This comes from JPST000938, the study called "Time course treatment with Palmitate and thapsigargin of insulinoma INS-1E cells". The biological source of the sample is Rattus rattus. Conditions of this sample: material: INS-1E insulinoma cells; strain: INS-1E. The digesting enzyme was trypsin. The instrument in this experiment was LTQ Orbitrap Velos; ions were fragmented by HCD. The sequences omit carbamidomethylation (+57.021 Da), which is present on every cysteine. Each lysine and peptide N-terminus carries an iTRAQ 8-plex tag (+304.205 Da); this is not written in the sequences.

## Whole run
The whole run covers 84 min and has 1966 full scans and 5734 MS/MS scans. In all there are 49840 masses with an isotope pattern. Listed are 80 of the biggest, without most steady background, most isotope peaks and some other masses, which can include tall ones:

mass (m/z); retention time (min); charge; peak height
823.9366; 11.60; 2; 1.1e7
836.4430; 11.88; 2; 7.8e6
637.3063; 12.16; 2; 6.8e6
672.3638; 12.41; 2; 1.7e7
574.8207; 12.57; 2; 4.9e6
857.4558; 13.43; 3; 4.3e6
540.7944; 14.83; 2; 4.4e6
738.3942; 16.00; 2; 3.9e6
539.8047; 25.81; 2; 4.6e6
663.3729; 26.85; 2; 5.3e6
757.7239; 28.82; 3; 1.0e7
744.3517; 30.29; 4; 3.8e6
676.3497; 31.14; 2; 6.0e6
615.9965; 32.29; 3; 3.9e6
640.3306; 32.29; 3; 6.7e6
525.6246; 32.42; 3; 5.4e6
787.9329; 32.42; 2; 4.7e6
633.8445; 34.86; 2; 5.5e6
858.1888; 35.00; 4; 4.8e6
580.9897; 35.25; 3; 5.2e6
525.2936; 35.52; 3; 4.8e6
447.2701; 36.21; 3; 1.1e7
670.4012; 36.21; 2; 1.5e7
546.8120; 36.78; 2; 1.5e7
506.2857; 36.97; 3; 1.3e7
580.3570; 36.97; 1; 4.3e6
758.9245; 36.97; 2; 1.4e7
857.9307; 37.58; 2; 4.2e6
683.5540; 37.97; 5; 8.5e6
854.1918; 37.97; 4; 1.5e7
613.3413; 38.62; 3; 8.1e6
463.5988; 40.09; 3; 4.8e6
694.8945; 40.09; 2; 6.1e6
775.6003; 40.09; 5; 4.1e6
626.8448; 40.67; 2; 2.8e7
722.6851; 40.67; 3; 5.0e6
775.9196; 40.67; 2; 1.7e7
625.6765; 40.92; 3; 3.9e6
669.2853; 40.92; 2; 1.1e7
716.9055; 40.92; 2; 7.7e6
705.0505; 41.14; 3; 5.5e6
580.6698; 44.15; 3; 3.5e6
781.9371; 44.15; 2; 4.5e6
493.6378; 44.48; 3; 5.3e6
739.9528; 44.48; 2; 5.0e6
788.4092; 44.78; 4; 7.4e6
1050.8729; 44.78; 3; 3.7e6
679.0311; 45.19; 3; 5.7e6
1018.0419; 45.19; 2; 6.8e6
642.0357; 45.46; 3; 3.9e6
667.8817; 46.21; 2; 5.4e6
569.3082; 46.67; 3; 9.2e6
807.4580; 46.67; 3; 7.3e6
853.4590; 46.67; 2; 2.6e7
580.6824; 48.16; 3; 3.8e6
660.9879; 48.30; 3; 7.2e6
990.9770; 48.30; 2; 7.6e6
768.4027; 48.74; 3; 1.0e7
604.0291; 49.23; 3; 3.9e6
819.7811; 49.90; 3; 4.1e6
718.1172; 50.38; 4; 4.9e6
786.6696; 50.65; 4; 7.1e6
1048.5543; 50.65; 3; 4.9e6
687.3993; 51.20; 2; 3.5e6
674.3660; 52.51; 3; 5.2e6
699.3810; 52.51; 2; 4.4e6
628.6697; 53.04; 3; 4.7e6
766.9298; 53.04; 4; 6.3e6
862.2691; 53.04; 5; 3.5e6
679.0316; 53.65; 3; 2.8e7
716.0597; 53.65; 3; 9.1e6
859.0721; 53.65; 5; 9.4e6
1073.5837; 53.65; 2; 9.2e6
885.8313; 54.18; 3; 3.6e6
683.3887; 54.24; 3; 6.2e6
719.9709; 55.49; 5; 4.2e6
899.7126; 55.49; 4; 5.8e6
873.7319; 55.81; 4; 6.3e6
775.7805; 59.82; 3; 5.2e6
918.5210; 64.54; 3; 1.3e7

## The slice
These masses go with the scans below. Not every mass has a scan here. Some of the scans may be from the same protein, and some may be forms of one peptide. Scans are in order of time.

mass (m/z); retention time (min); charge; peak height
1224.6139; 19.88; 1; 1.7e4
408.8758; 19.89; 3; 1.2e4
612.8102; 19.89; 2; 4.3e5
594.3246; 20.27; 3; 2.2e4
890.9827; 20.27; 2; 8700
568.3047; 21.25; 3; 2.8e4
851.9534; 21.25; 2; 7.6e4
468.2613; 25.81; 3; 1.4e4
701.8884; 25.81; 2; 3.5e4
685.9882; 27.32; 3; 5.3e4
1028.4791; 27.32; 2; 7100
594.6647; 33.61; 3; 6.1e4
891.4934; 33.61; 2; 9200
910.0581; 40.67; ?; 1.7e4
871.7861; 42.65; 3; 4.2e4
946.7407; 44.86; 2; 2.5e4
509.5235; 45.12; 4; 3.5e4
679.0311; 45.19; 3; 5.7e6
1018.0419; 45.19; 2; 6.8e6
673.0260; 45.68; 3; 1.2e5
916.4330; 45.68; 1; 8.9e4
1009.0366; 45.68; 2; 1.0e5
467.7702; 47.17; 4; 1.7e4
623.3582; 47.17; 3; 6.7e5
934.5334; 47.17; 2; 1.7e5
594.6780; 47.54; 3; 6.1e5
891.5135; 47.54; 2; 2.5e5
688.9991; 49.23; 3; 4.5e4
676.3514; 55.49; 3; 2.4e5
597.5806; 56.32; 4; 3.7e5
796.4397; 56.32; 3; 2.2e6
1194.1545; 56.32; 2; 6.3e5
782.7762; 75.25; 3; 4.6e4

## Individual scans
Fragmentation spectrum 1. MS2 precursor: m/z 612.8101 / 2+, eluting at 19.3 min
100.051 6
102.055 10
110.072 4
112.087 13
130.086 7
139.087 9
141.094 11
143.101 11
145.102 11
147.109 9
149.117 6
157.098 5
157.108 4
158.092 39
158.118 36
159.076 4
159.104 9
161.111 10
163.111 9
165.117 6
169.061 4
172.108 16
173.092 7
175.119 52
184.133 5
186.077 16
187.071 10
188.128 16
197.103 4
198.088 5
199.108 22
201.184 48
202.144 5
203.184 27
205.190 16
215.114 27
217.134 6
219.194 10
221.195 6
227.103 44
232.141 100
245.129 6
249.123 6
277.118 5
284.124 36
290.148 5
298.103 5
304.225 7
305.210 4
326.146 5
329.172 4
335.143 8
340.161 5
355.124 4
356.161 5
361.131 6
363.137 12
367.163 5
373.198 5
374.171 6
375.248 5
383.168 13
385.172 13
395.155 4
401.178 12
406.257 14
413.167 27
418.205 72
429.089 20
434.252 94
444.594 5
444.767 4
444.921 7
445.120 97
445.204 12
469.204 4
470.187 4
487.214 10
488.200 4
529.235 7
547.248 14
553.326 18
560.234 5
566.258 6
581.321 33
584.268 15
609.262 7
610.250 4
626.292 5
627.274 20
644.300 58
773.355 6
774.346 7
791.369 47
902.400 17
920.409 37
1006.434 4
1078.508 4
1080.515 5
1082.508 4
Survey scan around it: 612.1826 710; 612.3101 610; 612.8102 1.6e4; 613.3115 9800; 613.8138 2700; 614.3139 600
Candidate sequences:
1. EFPEGEGR (99%)
Interpreted peaks:
m/z 102.06: Imm-E
m/z 112.09: Imm-R-NH3
m/z 157.11: y1-H2O
m/z 158.09: y1-NH3
m/z 159.08: internal EG-CO
m/z 169.06: internal EG-H2O
m/z 175.12: y1
m/z 187.07: internal EG
m/z 199.11: internal PE-CO
m/z 215.11: y2-NH3
m/z 217.13: internal FP-CO
m/z 227.10: internal PE
m/z 232.14: y2
m/z 245.13: internal FP
m/z 284.12: internal PEG
m/z 305.21: whole tag
m/z 356.16: internal FPE-H2O
m/z 374.17: internal FPE
m/z 401.18: y4-NH3
m/z 406.26: a1
m/z 413.17: internal PEGE
m/z 418.21: y4
m/z 434.25: b1
m/z 470.19: internal PEGEG
m/z 529.24: y5-H2O
m/z 547.25: y5
m/z 553.33: a2
m/z 581.32: b2
m/z 626.29: y6-H2O
m/z 627.27: y6-NH3
m/z 644.30: y6
m/z 773.36: y7-H2O
m/z 774.35: y7-NH3
m/z 791.37: y7

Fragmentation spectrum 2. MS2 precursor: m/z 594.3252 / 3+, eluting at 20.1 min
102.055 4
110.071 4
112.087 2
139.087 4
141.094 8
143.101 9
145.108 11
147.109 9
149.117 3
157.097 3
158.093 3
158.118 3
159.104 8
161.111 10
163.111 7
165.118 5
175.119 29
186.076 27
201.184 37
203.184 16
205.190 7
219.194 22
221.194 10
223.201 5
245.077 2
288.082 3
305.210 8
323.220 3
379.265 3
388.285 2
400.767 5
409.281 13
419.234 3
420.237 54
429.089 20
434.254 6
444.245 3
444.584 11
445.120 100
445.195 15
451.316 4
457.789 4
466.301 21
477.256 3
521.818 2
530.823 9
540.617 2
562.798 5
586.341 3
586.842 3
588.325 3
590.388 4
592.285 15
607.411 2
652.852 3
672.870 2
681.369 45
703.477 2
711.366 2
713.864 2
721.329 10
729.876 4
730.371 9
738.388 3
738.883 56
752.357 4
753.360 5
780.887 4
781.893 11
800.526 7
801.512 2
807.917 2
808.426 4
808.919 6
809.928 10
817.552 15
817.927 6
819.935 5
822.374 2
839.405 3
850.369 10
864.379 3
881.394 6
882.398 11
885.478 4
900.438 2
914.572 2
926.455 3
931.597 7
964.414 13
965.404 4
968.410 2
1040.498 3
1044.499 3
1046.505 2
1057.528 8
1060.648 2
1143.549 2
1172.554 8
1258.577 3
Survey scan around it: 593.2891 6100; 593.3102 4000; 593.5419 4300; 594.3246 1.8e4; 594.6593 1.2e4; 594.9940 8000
Candidate sequences:
1. N(+0.98)GDEENPLKR (99%)
Interpreted peaks:
m/z 102.06: Imm-E
m/z 112.09: Imm-R-NH3
m/z 158.09: y1-NH3
m/z 175.12: y1
m/z 305.21: whole tag
m/z 400.77: y4-NH3^2+
m/z 409.28: y4^2+
m/z 420.24: b1
m/z 457.79: y5-NH3^2+
m/z 466.30: y5^2+
m/z 477.26: b2
m/z 521.82: y6-H2O^2+
m/z 530.82: y6^2+
m/z 586.34: y7-H2O^2+
m/z 586.84: y7-H2O^2+ isotope
m/z 588.33: parent-H2O^3+
m/z 590.39: y2-NH3
m/z 592.29: b3
m/z 607.41: y2
m/z 652.85: y8^2+
m/z 681.37: y9^2+
m/z 703.48: y3-NH3
m/z 721.33: b4
m/z 800.53: y4-NH3
m/z 817.55: y4
m/z 822.37: a5
m/z 850.37: b5
m/z 914.57: y5-NH3
m/z 931.60: y5
m/z 964.41: b6
m/z 965.40: b6 isotope
m/z 1060.65: y6

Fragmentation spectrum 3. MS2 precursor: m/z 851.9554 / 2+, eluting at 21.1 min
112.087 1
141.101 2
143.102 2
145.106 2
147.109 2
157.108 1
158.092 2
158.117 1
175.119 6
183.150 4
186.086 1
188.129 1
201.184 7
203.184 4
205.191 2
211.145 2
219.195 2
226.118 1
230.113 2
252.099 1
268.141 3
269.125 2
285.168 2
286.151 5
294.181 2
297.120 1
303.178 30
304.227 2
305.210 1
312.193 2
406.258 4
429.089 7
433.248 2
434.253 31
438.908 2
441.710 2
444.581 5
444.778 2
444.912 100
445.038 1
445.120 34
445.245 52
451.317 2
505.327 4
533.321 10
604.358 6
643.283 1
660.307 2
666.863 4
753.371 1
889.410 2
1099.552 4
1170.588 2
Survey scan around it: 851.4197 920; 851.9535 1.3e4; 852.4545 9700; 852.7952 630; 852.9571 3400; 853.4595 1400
Candidate sequences:
1. EVAPITQGQGDQR (99%)
Interpreted peaks:
m/z 112.09: Imm-R-NH3
m/z 157.11: y1-H2O
m/z 158.09: y1-NH3
m/z 175.12: y1
m/z 285.17: y2-H2O
m/z 286.15: y2-NH3
m/z 294.18: internal PIT-H2O
m/z 303.18: y2
m/z 305.21: whole tag
m/z 312.19: internal PIT
m/z 406.26: a1
m/z 434.25: b1
m/z 505.33: a2
m/z 533.32: b2
m/z 604.36: b3
m/z 643.28: y6-NH3
m/z 660.31: y6
m/z 889.41: y8
m/z 1099.55: y10
m/z 1170.59: y11

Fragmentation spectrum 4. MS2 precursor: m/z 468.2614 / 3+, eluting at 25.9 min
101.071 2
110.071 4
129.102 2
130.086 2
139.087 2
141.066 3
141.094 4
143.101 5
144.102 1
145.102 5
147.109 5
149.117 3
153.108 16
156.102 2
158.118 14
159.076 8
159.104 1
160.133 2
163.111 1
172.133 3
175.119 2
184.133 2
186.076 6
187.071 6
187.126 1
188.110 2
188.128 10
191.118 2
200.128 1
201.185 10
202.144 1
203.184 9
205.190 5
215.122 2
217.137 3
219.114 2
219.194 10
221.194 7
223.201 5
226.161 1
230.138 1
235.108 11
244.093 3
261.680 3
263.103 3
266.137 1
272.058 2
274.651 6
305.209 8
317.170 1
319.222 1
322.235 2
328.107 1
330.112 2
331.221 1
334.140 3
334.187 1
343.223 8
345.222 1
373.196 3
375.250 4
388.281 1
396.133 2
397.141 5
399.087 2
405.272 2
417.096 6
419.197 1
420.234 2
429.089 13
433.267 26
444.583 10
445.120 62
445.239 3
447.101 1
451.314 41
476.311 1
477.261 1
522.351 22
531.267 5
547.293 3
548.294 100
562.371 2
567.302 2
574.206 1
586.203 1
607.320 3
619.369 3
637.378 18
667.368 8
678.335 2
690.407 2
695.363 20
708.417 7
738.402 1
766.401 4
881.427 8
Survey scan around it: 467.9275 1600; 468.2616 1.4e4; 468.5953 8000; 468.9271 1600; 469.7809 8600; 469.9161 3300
Candidate sequences:
1. QDFADAK (99%)
Interpreted peaks:
m/z 101.07: Imm-Q
m/z 159.08: internal AD-CO
m/z 187.07: internal AD
m/z 191.12: internal FA-CO
m/z 219.11: internal FA
m/z 226.16: y1^2+
m/z 235.11: internal DF-CO
m/z 261.68: y2^2+
m/z 263.10: internal DF
m/z 305.21: whole tag
m/z 334.14: internal DFA
m/z 405.27: a1
m/z 433.27: b1
m/z 451.31: y1
m/z 522.35: y2
m/z 531.27: b2-NH3
m/z 548.29: b2
m/z 619.37: y3-H2O
m/z 637.38: y3
m/z 667.37: a3
m/z 678.34: b3-NH3
m/z 690.41: y4-H2O
m/z 695.36: b3
m/z 708.42: y4
m/z 738.40: a4
m/z 766.40: b4
m/z 881.43: b5

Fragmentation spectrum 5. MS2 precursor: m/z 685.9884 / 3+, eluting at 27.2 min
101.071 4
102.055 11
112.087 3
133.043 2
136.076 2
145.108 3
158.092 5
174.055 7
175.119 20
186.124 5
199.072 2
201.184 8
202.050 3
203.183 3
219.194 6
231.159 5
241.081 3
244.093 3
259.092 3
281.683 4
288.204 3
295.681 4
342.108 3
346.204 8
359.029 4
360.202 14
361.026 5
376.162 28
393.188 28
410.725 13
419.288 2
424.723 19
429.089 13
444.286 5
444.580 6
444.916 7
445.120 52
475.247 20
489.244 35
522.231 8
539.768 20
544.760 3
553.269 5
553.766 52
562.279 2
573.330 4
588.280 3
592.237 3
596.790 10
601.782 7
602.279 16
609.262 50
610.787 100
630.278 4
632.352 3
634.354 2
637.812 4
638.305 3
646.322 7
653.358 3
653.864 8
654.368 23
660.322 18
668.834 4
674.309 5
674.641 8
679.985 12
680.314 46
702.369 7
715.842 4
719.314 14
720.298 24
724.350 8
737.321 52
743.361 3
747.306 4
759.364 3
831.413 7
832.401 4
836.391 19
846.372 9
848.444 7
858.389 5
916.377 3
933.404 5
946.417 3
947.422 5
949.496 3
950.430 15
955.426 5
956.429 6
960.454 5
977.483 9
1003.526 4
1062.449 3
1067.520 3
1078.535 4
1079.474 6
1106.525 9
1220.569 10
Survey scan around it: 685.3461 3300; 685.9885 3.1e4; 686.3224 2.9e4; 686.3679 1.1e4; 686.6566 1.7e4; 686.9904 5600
Candidate sequences:
1. REEEEENVQSEW(+31.99)R (90%)
Interpreted peaks:
m/z 101.07: Imm-Q
m/z 102.06: Imm-E
m/z 112.09: Imm-R-NH3
m/z 158.09: y1-NH3
m/z 175.12: y1
m/z 231.16: b1^2+
m/z 241.08: internal EE-H2O
m/z 244.09: internal EN
m/z 259.09: internal EE
m/z 295.68: b2^2+
m/z 360.20: b3^2+
m/z 376.16: y2-NH3
m/z 393.19: y2
m/z 424.72: b4^2+
m/z 489.24: b5^2+
m/z 522.23: y3
m/z 544.76: b6-H2O^2+
m/z 553.77: b6^2+
m/z 573.33: b2-NH3
m/z 592.24: y4-NH3
m/z 601.78: b7-H2O^2+
m/z 602.28: b7-NH3^2+
m/z 609.26: y4
m/z 610.79: b7^2+
m/z 660.32: b8^2+
m/z 679.99: parent-H2O^3+
m/z 680.31: parent-NH3^3+
m/z 702.37: b3-NH3
m/z 715.84: b9-NH3^2+
m/z 719.31: y5-H2O
m/z 720.30: y5-NH3
m/z 724.35: b9^2+
m/z 737.32: y5
m/z 831.41: b4-NH3
m/z 836.39: y6
m/z 848.44: b4
m/z 933.40: y7-NH3
m/z 949.50: a5
m/z 950.43: y7
m/z 960.45: b5-NH3
m/z 977.48: b5
m/z 1062.45: y8-NH3
m/z 1078.54: a6
m/z 1079.47: y8
m/z 1106.53: b6
m/z 1220.57: b7

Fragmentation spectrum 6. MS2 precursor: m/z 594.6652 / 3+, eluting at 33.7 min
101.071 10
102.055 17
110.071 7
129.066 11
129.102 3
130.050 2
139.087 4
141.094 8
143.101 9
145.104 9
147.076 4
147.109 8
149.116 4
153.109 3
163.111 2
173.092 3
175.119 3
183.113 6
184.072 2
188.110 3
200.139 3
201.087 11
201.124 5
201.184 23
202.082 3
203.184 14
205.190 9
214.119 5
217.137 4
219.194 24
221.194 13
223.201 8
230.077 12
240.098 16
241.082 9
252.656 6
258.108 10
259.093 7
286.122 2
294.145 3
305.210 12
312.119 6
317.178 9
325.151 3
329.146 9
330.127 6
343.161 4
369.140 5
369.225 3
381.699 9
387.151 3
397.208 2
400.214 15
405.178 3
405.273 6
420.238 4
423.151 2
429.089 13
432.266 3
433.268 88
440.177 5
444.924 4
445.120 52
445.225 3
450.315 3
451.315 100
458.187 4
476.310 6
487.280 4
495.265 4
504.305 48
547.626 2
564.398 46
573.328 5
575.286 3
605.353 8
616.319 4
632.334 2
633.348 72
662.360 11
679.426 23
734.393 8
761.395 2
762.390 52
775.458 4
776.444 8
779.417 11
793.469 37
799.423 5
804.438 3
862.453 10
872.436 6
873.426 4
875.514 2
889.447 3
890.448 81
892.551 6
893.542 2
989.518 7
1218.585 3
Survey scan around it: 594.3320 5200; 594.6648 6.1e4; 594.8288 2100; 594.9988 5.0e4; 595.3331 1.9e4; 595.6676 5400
Candidate sequences:
1. QAEEQVNDLK (99%)
Interpreted peaks:
m/z 101.07: Imm-Q
m/z 102.06: Imm-E
m/z 173.09: internal AE-CO
m/z 201.09: internal AE
m/z 202.08: internal ND-CO
m/z 214.12: internal VN
m/z 230.08: internal ND
m/z 240.10: internal EQ-H2O
m/z 241.08: internal EE-H2O
m/z 258.11: internal EQ
m/z 259.09: internal EE
m/z 305.21: whole tag
m/z 312.12: internal AEE-H2O
m/z 329.15: internal VND
m/z 330.13: internal AEE
m/z 343.16: internal NDL
m/z 369.14: internal EEQ-H2O
m/z 387.15: internal EEQ
m/z 405.27: a1
m/z 433.27: b1
m/z 451.32: y1
m/z 458.19: internal AEEQ
m/z 476.31: a2
m/z 487.28: b2-NH3
m/z 504.31: b2
m/z 564.40: y2
m/z 605.35: a3
m/z 616.32: b3-NH3
m/z 633.35: b3
m/z 679.43: y3
m/z 734.39: a4
m/z 762.39: b4
m/z 775.46: y4-H2O
m/z 776.44: y4-NH3
m/z 793.47: y4
m/z 862.45: a5
m/z 872.44: b5-H2O
m/z 873.43: b5-NH3
m/z 875.51: y5-NH3
m/z 890.45: b5
m/z 989.52: b6
m/z 1218.59: b8

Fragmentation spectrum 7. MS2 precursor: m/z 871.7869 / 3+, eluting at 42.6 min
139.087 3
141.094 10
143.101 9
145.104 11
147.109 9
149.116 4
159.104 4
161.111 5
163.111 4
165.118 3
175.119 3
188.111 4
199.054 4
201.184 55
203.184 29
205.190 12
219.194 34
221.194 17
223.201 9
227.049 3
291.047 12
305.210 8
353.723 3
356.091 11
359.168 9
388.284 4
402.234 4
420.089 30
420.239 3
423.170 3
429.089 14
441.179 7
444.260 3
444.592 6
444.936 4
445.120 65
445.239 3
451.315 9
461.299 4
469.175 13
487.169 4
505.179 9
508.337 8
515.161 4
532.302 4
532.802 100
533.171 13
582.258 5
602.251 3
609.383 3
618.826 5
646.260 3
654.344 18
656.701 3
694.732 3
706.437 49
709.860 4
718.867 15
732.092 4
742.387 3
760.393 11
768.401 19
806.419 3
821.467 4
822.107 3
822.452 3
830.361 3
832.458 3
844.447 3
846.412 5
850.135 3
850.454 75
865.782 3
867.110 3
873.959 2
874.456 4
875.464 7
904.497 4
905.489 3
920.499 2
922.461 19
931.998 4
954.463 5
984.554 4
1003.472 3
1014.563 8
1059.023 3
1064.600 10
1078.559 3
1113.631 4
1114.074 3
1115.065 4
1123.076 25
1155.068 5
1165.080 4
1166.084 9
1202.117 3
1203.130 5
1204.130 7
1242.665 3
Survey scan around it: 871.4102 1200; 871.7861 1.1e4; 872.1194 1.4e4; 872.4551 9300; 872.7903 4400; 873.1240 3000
Candidate sequences: none found

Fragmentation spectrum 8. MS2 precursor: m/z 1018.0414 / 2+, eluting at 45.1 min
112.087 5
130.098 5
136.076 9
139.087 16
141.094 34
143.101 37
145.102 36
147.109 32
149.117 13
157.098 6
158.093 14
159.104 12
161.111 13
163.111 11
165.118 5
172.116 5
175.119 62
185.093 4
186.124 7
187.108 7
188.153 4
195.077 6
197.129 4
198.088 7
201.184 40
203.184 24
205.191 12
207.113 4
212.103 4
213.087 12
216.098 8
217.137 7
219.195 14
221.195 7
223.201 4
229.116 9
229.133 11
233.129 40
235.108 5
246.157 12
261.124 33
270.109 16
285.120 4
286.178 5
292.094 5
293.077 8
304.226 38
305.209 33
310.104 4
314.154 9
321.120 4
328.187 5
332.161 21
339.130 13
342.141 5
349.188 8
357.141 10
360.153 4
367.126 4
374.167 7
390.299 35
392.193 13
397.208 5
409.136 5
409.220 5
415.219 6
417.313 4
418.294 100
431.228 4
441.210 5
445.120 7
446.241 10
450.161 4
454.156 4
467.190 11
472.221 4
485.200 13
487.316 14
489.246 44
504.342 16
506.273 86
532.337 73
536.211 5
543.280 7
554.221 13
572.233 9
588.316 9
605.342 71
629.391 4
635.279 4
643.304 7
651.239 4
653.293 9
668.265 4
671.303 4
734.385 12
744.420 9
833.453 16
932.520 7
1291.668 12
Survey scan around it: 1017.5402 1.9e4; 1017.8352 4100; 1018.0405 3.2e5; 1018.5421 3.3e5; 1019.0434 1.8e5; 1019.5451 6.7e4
Candidate sequences:
1. INPDGSQSVVEVPYAR (99%)
Interpreted peaks:
m/z 112.09: Imm-R-NH3
m/z 136.08: Imm-Y
m/z 158.09: y1-NH3
m/z 175.12: y1
m/z 185.09: internal PD-CO
m/z 187.11: internal SV
m/z 197.13: internal VP
m/z 198.09: internal SQ-H2O
m/z 207.11: internal YA-CO
m/z 212.10: internal NP
m/z 213.09: internal PD
m/z 216.10: internal SQ
m/z 229.12: internal VE
m/z 229.13: y2-NH3
m/z 233.13: internal PY-CO
m/z 235.11: internal YA
m/z 246.16: y2
m/z 261.12: internal PY
m/z 270.11: internal PDG
m/z 286.18: internal SVV
m/z 305.21: whole tag
m/z 328.19: internal VVE
m/z 332.16: internal PYA
m/z 357.14: internal PDGS
m/z 360.15: internal GSQS
m/z 390.30: a1
m/z 392.19: y3-NH3
m/z 409.22: y3
m/z 415.22: internal SVVE
m/z 418.29: b1
m/z 431.23: internal VPYA
m/z 485.20: internal PDGSQ
m/z 489.25: y4-NH3
m/z 504.34: a2
m/z 506.27: y4
m/z 532.34: b2
m/z 572.23: internal PDGSQS
m/z 588.32: y5-NH3
m/z 605.34: y5
m/z 629.39: b3
m/z 734.39: y6
m/z 744.42: b4
m/z 833.45: y7
m/z 932.52: y8
m/z 1291.67: y12

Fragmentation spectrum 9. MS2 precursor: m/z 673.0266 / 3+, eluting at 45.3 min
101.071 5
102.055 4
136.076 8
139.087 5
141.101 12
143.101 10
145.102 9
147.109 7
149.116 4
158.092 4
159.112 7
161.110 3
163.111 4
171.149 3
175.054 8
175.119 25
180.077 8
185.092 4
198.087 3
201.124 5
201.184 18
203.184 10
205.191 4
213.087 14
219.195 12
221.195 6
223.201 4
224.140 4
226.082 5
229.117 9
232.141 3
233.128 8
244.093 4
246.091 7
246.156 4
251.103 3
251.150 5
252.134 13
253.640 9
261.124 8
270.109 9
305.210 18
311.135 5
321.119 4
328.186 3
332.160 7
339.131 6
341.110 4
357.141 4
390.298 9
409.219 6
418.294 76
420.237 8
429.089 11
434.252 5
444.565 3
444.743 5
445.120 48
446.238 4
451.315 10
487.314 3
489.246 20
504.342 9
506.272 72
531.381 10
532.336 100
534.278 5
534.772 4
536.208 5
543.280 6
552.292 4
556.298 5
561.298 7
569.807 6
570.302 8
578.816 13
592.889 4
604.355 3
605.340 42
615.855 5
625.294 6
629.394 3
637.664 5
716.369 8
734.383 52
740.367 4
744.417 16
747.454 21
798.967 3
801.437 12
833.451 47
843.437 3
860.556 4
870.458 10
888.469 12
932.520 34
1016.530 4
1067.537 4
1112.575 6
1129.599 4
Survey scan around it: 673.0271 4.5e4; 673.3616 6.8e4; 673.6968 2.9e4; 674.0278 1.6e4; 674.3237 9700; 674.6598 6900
Relative to scan 8, this peptide measures about 18.01 Da lighter. The peaks in common include scan 8's y1, y2, y3, y4, y5, y6, y7 and y8.
Candidate sequences:
1. INPDGSQS(-18.01)VVEVPYAR (90%)
Interpreted peaks:
m/z 101.07: Imm-Q
m/z 102.06: Imm-E
m/z 136.08: Imm-Y
m/z 158.09: y1-NH3
m/z 175.12: y1
m/z 180.08: internal QS(-18.01)-H2O
m/z 185.09: internal PD-CO
m/z 198.09: internal QS(-18.01)
m/z 201.12: internal VE-CO
m/z 213.09: internal PD
m/z 229.12: internal VE
m/z 233.13: internal PY-CO
m/z 246.16: y2
m/z 253.64: y4^2+
m/z 261.12: internal PY
m/z 270.11: internal PDG
m/z 305.21: whole tag
m/z 328.19: internal VVE
m/z 332.16: internal PYA
m/z 357.14: internal PDGS
m/z 390.30: a1
m/z 409.22: y3
m/z 418.29: b1
m/z 489.25: y4-NH3
m/z 504.34: a2
m/z 506.27: y4
m/z 532.34: b2
m/z 556.30: y10-H2O^2+
m/z 605.34: y5
m/z 629.39: b3
m/z 716.37: y6-H2O
m/z 734.38: y6
m/z 744.42: b4
m/z 801.44: b5
m/z 833.45: y7
m/z 870.46: b6-H2O
m/z 888.47: b6
m/z 932.52: y8
m/z 1016.53: b7
m/z 1067.54: b8-H2O
m/z 1112.58: y10-NH3
m/z 1129.60: y10

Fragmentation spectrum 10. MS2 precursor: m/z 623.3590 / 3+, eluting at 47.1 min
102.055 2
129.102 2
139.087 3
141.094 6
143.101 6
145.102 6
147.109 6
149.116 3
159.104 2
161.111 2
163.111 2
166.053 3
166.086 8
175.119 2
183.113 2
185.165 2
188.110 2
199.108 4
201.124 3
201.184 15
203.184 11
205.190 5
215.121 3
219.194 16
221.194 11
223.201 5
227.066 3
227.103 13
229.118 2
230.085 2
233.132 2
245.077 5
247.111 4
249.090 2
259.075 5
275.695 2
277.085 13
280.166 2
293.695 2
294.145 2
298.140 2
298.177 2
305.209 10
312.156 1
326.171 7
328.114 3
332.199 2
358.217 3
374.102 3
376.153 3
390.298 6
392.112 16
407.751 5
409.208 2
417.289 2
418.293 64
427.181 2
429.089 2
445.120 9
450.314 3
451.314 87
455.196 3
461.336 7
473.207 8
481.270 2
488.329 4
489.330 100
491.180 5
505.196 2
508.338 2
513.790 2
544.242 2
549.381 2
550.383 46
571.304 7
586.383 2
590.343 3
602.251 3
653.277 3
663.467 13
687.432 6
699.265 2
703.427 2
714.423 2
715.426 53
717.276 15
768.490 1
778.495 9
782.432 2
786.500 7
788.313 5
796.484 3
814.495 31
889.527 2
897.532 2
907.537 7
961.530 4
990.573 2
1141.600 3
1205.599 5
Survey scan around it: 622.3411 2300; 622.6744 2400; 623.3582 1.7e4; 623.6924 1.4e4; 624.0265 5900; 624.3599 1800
Candidate sequences:
1. LAPEVM(+15.99)EDLVK (99%)
Interpreted peaks:
m/z 102.06: Imm-E
m/z 199.11: internal PE-CO
m/z 201.12: internal EV-CO
m/z 227.07: internal ED-H2O
m/z 227.10: internal PE
m/z 229.12: internal EV
m/z 245.08: internal ED
m/z 247.11: internal VM(+15.99)
m/z 249.09: internal M(+15.99)E-CO
m/z 259.08: internal M(+15.99)E-H2O
m/z 275.70: y2^2+
m/z 277.09: internal M(+15.99)E
m/z 298.14: internal APE
m/z 305.21: whole tag
m/z 326.17: internal PEV
m/z 374.10: internal M(+15.99)ED-H2O
m/z 376.15: internal EVM(+15.99)
m/z 390.30: a1
m/z 392.11: internal M(+15.99)ED
m/z 418.29: b1
m/z 451.31: y1
m/z 461.34: a2
m/z 473.21: internal PEVM(+15.99)
m/z 489.33: b2
m/z 491.18: internal VM(+15.99)ED
m/z 505.20: internal EVM(+15.99)E
m/z 550.38: y2
m/z 586.38: b3
m/z 602.25: internal PEVM(+15.99)E
m/z 663.47: y3
m/z 687.43: a4
m/z 715.43: b4
m/z 717.28: internal PEVM(+15.99)ED
m/z 778.50: y4
m/z 786.50: a5
m/z 796.48: b5-H2O
m/z 814.50: b5
m/z 889.53: y5-H2O
m/z 897.53: b6-CH4SO
m/z 907.54: y5
m/z 961.53: b6
m/z 990.57: y6-CH4SO
m/z 1141.60: b8-CH4SO
m/z 1205.60: b8

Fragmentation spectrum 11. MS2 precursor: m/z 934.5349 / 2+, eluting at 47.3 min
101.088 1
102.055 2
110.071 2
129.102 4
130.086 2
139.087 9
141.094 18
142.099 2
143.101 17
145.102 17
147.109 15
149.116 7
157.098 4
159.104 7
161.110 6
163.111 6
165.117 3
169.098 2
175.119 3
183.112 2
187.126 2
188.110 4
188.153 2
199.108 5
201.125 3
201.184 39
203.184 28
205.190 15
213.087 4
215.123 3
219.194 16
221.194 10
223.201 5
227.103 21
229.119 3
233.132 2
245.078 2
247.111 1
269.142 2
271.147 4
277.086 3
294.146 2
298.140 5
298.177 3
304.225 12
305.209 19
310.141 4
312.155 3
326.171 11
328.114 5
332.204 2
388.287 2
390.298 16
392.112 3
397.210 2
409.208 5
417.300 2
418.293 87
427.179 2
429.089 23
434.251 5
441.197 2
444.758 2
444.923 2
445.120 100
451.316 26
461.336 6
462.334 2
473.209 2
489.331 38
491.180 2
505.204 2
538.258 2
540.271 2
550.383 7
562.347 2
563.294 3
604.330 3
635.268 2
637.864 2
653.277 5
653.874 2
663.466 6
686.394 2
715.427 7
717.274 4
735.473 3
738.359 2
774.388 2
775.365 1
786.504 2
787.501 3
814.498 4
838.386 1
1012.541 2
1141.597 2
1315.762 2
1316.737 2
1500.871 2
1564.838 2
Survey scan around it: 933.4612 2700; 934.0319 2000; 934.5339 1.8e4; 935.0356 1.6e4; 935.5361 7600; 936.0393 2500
The same neutral mass as scan 10, in a different charge state and at about the same time. Recurring here: scan 10's b1, b2, b4, b5, y1, y2 and y3.
Candidate sequences:
1. LAPEVM(+15.99)EDLVK (99%)
Interpreted peaks:
m/z 102.06: Imm-E
m/z 298.14: internal APE
m/z 305.21: whole tag
m/z 326.17: internal PEV
m/z 390.30: a1
m/z 392.11: internal M(+15.99)ED
m/z 397.21: internal APEV
m/z 418.29: b1
m/z 451.32: y1
m/z 461.34: a2
m/z 462.33: a2 isotope
m/z 473.21: internal PEVM(+15.99)
m/z 489.33: b2
m/z 491.18: internal VM(+15.99)ED
m/z 550.38: y2
m/z 663.47: y3
m/z 715.43: b4
m/z 717.27: internal PEVM(+15.99)ED
m/z 786.50: a5
m/z 814.50: b5
m/z 1141.60: b8-CH4SO

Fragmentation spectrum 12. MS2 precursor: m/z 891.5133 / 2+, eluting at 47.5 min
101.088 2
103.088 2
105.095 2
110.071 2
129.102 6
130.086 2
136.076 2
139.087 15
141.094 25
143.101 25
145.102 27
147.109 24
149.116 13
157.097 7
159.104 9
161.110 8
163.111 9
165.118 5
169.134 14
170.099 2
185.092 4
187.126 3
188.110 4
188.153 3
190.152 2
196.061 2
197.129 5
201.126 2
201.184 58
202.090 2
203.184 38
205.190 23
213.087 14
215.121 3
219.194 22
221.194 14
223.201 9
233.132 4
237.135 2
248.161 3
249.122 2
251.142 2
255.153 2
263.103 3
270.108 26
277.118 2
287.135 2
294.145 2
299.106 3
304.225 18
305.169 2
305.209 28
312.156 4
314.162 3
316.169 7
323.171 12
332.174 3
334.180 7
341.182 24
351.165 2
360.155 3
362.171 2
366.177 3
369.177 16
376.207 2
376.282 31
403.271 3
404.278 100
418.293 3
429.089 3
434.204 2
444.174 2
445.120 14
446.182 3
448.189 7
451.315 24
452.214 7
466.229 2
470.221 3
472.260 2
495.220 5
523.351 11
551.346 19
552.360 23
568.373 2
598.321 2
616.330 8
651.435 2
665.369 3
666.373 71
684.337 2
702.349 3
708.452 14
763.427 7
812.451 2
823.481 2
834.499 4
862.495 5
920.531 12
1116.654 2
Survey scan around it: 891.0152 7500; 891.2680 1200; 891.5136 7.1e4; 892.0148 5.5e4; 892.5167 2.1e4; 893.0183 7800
Candidate sequences:
1. VFDPVPDGVTK (99%)
Interpreted peaks:
m/z 270.11: internal PDG
m/z 305.21: whole tag
m/z 312.16: internal DPV
m/z 360.16: internal FDP
m/z 369.18: internal VPDG
m/z 376.28: a1
m/z 404.28: b1
m/z 451.32: y1
m/z 466.23: internal PVPDG
m/z 470.22: internal PDGVT
m/z 523.35: a2
m/z 551.35: b2
m/z 552.36: y2
m/z 651.44: y3
m/z 666.37: b3
m/z 708.45: y4
m/z 763.43: b4
m/z 823.48: y5
m/z 834.50: a5
m/z 862.50: b5
m/z 920.53: y6
m/z 1116.65: y8

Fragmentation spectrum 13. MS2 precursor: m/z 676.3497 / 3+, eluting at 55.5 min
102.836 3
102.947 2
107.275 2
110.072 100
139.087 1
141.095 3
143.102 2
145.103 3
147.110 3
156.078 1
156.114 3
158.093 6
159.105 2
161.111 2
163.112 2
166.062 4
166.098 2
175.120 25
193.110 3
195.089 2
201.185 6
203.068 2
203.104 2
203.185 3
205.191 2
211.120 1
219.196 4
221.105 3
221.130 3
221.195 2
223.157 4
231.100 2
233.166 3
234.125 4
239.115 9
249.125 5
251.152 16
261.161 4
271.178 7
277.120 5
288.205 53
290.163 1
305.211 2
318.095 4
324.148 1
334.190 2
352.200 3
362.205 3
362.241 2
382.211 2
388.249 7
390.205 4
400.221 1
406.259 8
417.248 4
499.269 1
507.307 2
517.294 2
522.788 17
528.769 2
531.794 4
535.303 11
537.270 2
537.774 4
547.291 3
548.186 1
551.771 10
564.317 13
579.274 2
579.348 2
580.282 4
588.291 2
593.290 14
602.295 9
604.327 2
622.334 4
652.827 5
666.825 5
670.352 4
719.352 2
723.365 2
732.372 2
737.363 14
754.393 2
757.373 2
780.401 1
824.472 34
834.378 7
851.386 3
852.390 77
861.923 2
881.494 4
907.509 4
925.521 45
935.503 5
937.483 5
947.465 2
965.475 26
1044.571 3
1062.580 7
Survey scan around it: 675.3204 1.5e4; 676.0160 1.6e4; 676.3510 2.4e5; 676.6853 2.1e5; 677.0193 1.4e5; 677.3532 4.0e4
Candidate sequences:
1. TESDDLHTFLFEIR (99%)
Interpreted peaks:
m/z 110.07: Imm-H
m/z 158.09: y1-NH3
m/z 175.12: y1
m/z 203.07: internal SD
m/z 211.12: internal HT-CO
m/z 221.11: internal HT-H2O
m/z 221.13: internal TF-CO
m/z 223.16: internal LH-CO
m/z 233.17: internal FL-CO
m/z 239.12: internal HT
m/z 249.13: internal TF
m/z 251.15: internal LH
m/z 261.16: internal FL
m/z 271.18: y2-NH3
m/z 277.12: internal FE
m/z 288.21: y2
m/z 305.21: whole tag
m/z 318.10: internal SDD
m/z 334.19: internal LHT-H2O
m/z 352.20: internal LHT
m/z 362.21: internal TFL
m/z 390.21: internal LFE
m/z 400.22: y3-NH3
m/z 406.26: b1
m/z 417.25: y3
m/z 499.27: internal LHTF
m/z 507.31: a2
m/z 517.29: b2-H2O
m/z 522.79: y8-H2O^2+
m/z 531.79: y8^2+
m/z 535.30: b2
m/z 537.27: internal FLFE
m/z 547.29: y4-NH3
m/z 551.77: b7^2+
m/z 564.32: y4
m/z 593.29: b8-H2O^2+
m/z 602.30: b8^2+
m/z 604.33: b3-H2O
m/z 622.33: b3
m/z 666.83: b9-H2O^2+
m/z 670.35: parent-H2O^3+
m/z 719.35: b4-H2O
m/z 723.37: b10-H2O^2+
m/z 732.37: b10^2+
m/z 737.36: b4
m/z 824.47: y6
m/z 834.38: b5-H2O
m/z 852.39: b5
m/z 907.51: y7-H2O
m/z 925.52: y7
m/z 937.48: a6
m/z 947.47: b6-H2O
m/z 965.48: b6
m/z 1044.57: y8-H2O
m/z 1062.58: y8

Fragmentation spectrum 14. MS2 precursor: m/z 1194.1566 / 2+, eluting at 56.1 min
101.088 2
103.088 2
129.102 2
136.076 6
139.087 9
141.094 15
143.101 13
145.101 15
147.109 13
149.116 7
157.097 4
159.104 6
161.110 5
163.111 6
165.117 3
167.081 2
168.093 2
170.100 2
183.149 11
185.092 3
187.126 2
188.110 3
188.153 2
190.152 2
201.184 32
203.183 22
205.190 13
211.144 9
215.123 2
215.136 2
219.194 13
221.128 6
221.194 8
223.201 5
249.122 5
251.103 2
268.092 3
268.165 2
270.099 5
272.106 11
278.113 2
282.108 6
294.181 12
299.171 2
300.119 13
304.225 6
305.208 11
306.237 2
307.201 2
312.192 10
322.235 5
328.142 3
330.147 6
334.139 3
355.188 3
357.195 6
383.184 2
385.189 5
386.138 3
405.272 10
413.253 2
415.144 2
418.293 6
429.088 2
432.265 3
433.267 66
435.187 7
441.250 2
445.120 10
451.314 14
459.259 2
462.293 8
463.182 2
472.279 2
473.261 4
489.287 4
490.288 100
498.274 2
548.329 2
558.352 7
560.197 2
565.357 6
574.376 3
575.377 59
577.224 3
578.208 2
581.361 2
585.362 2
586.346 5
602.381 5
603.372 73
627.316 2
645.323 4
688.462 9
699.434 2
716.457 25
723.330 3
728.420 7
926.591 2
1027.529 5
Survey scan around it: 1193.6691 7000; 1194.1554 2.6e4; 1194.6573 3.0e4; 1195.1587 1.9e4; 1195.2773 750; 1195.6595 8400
Candidate sequences:
1. QGLLPLTFADPSDYNK (99%)
Interpreted peaks:
m/z 136.08: Imm-Y
m/z 157.10: internal PS-CO
m/z 167.08: internal PS-H2O
m/z 183.15: internal LP-CO
m/z 185.09: internal PS
m/z 211.14: internal LP
m/z 215.14: internal LT
m/z 221.13: internal TF-CO
m/z 249.12: internal TF
m/z 278.11: internal YN
m/z 282.11: internal DPS-H2O
m/z 294.18: internal PLT-H2O
m/z 300.12: internal DPS
m/z 305.21: whole tag
m/z 312.19: internal PLT
m/z 334.14: internal FAD
m/z 405.27: a1
m/z 415.14: internal DPSD
m/z 433.27: b1
m/z 435.19: internal TFAD
m/z 451.31: y1
m/z 459.26: internal PLTF
m/z 462.29: a2
m/z 463.18: internal PSDY
m/z 472.28: b2-H2O
m/z 473.26: b2-NH3
m/z 490.29: b2
m/z 548.33: y2-NH3
m/z 565.36: y2
m/z 575.38: a3
m/z 577.22: internal PSDYN
m/z 585.36: b3-H2O
m/z 586.35: b3-NH3
m/z 603.37: b3
m/z 645.32: internal PLTFAD
m/z 688.46: a4
m/z 699.43: b4-NH3
m/z 716.46: b4
m/z 728.42: y3
m/z 926.59: b6
m/z 1027.53: y6

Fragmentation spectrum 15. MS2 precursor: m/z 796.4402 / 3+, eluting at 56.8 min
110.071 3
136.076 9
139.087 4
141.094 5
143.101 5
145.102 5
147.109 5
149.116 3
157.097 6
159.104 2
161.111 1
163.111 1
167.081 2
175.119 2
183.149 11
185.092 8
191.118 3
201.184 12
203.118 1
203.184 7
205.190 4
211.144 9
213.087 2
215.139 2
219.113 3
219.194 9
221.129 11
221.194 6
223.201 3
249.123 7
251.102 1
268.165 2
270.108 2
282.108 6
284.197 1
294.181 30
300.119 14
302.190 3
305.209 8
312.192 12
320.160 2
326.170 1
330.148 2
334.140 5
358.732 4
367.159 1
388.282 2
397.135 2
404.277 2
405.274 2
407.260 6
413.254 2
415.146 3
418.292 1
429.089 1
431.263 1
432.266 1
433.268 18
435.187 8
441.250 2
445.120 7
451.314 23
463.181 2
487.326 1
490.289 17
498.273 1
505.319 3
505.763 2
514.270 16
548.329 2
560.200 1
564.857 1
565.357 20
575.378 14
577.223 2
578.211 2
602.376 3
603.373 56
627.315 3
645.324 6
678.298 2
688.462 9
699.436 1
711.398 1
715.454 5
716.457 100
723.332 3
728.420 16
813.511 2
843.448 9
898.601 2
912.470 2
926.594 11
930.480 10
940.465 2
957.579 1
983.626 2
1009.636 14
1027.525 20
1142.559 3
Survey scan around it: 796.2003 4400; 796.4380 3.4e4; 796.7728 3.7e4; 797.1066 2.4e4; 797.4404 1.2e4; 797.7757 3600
The same neutral mass as scan 14, in a different charge state. Shared peaks include that scan's b2, b3, b4, b6, y1, y2, y3 and y6.
Candidate sequences:
1. QGLLPLTFADPSDYNK (99%)
Interpreted peaks:
m/z 136.08: Imm-Y
m/z 157.10: internal PS-CO
m/z 167.08: internal PS-H2O
m/z 183.15: internal LP-CO
m/z 185.09: internal PS
m/z 191.12: internal FA-CO
m/z 211.14: internal LP
m/z 213.09: internal DP
m/z 215.14: internal LT
m/z 219.11: internal FA
m/z 221.13: internal TF-CO
m/z 249.12: internal TF
m/z 282.11: internal DPS-H2O
m/z 284.20: internal GLL
m/z 294.18: internal PLT-H2O
m/z 300.12: internal DPS
m/z 305.21: whole tag
m/z 312.19: internal PLT
m/z 320.16: internal TFA
m/z 334.14: internal FAD
m/z 405.27: a1
m/z 415.15: internal DPSD
m/z 433.27: b1
m/z 435.19: internal TFAD
m/z 451.31: y1
m/z 463.18: internal PSDY
m/z 490.29: b2
m/z 514.27: y6^2+
m/z 548.33: y2-NH3
m/z 565.36: y2
m/z 575.38: a3
m/z 577.22: internal PSDYN
m/z 603.37: b3
m/z 645.32: internal PLTFAD
m/z 688.46: a4
m/z 699.44: b4-NH3
m/z 711.40: y3-NH3
m/z 716.46: b4
m/z 728.42: y3
m/z 813.51: b5
m/z 843.45: y4
m/z 898.60: a6
m/z 912.47: y5-H2O
m/z 926.59: b6
m/z 930.48: y5
m/z 1009.64: b7-H2O
m/z 1027.53: y6
m/z 1142.56: y7

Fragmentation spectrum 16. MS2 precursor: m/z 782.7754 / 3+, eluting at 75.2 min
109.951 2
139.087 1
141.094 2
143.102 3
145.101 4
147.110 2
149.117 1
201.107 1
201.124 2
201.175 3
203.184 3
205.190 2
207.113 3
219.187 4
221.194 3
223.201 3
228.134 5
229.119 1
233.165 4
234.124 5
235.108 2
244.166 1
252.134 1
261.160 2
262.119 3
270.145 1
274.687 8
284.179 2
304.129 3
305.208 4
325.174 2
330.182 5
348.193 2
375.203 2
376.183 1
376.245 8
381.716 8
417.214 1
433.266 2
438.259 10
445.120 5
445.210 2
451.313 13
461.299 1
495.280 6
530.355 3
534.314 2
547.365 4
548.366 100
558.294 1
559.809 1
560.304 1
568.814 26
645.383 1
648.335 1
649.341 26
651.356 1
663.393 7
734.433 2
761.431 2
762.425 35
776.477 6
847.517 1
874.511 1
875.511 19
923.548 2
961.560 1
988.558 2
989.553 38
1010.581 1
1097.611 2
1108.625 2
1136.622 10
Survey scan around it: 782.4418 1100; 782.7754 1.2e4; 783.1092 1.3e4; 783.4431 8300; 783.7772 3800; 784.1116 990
Candidate sequences:
1. GEGTLNLPWDQPALVK (75%)
2. GEGTLLNPWDQPALVK (15%)
Interpreted peaks for the leading candidate:
m/z 305.21: whole tag
m/z 451.31: y1
m/z 649.34: b4
m/z 734.43: a5
m/z 762.43: b5
m/z 961.56: a7
m/z 989.55: b7

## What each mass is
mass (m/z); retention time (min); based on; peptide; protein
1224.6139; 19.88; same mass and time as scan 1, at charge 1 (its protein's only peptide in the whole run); EFPEGEGR; Eif2ak2 (rests on one peptide)
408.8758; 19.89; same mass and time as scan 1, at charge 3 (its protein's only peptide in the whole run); EFPEGEGR; Eif2ak2 (rests on one peptide)
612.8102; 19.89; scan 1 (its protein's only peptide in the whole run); EFPEGEGR; Eif2ak2 (rests on one peptide)
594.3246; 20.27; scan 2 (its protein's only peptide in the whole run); N(+0.98)GDEENPLKR; Rbm5 (rests on one peptide)
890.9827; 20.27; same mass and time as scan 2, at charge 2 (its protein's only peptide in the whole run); N(+0.98)GDEENPLKR; Rbm5 (rests on one peptide)
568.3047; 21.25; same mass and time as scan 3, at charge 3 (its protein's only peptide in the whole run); EVAPITQGQGDQR; Plxna1 (rests on one peptide)
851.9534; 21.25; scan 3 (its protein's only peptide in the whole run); EVAPITQGQGDQR; Plxna1 (rests on one peptide)
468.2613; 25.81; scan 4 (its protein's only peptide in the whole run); QDFADAK; Morc2 (rests on one peptide)
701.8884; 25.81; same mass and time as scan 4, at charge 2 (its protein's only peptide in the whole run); QDFADAK; Morc2 (rests on one peptide)
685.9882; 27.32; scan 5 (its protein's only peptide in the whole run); REEEEENVQSEW(+31.99)R; Svil (rests on one peptide)
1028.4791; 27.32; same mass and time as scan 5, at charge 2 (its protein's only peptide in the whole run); REEEEENVQSEW(+31.99)R; Svil (rests on one peptide)
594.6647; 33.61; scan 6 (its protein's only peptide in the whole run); QAEEQVNDLK; Tpr (rests on one peptide)
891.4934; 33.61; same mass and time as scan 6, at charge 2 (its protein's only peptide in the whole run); QAEEQVNDLK; Tpr (rests on one peptide)
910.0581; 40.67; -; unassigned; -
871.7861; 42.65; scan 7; unassigned; -
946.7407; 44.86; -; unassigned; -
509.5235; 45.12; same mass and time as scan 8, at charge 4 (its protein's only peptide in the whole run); INPDGSQSVVEVPYAR; Cnpy2 (rests on one peptide)
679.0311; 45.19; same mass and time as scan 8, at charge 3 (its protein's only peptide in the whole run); INPDGSQSVVEVPYAR; Cnpy2 (rests on one peptide)
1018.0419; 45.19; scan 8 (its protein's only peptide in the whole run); INPDGSQSVVEVPYAR; Cnpy2 (rests on one peptide)
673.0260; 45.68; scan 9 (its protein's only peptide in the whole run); INPDGSQS(-18.01)VVEVPYAR; Cnpy2 (rests on one peptide)
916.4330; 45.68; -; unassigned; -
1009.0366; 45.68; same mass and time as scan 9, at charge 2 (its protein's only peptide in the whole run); INPDGSQS(-18.01)VVEVPYAR; Cnpy2 (rests on one peptide)
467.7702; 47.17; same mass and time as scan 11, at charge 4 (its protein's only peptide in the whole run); LAPEVM(+15.99)EDLVK; Vsnl1 (rests on one peptide)
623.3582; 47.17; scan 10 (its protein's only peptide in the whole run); LAPEVM(+15.99)EDLVK; Vsnl1 (rests on one peptide)
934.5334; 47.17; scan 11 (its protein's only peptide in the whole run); LAPEVM(+15.99)EDLVK; Vsnl1 (rests on one peptide)
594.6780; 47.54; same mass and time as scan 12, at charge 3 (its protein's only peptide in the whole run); VFDPVPDGVTK; Dhx9 (rests on one peptide)
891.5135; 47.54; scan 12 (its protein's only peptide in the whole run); VFDPVPDGVTK; Dhx9 (rests on one peptide)
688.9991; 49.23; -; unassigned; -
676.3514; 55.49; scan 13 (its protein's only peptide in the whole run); TESDDLHTFLFEIR; Nup214 (rests on one peptide)
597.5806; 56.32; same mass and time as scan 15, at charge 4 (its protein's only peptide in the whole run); QGLLPLTFADPSDYNK; Aco2 (rests on one peptide)
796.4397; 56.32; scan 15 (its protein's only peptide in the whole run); QGLLPLTFADPSDYNK; Aco2 (rests on one peptide)
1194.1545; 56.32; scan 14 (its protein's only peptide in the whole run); QGLLPLTFADPSDYNK; Aco2 (rests on one peptide)
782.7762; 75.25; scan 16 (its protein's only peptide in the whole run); GEGTLNLPWDQPALVK (uncertain); Itih6, if the peptide is right (rests on one peptide)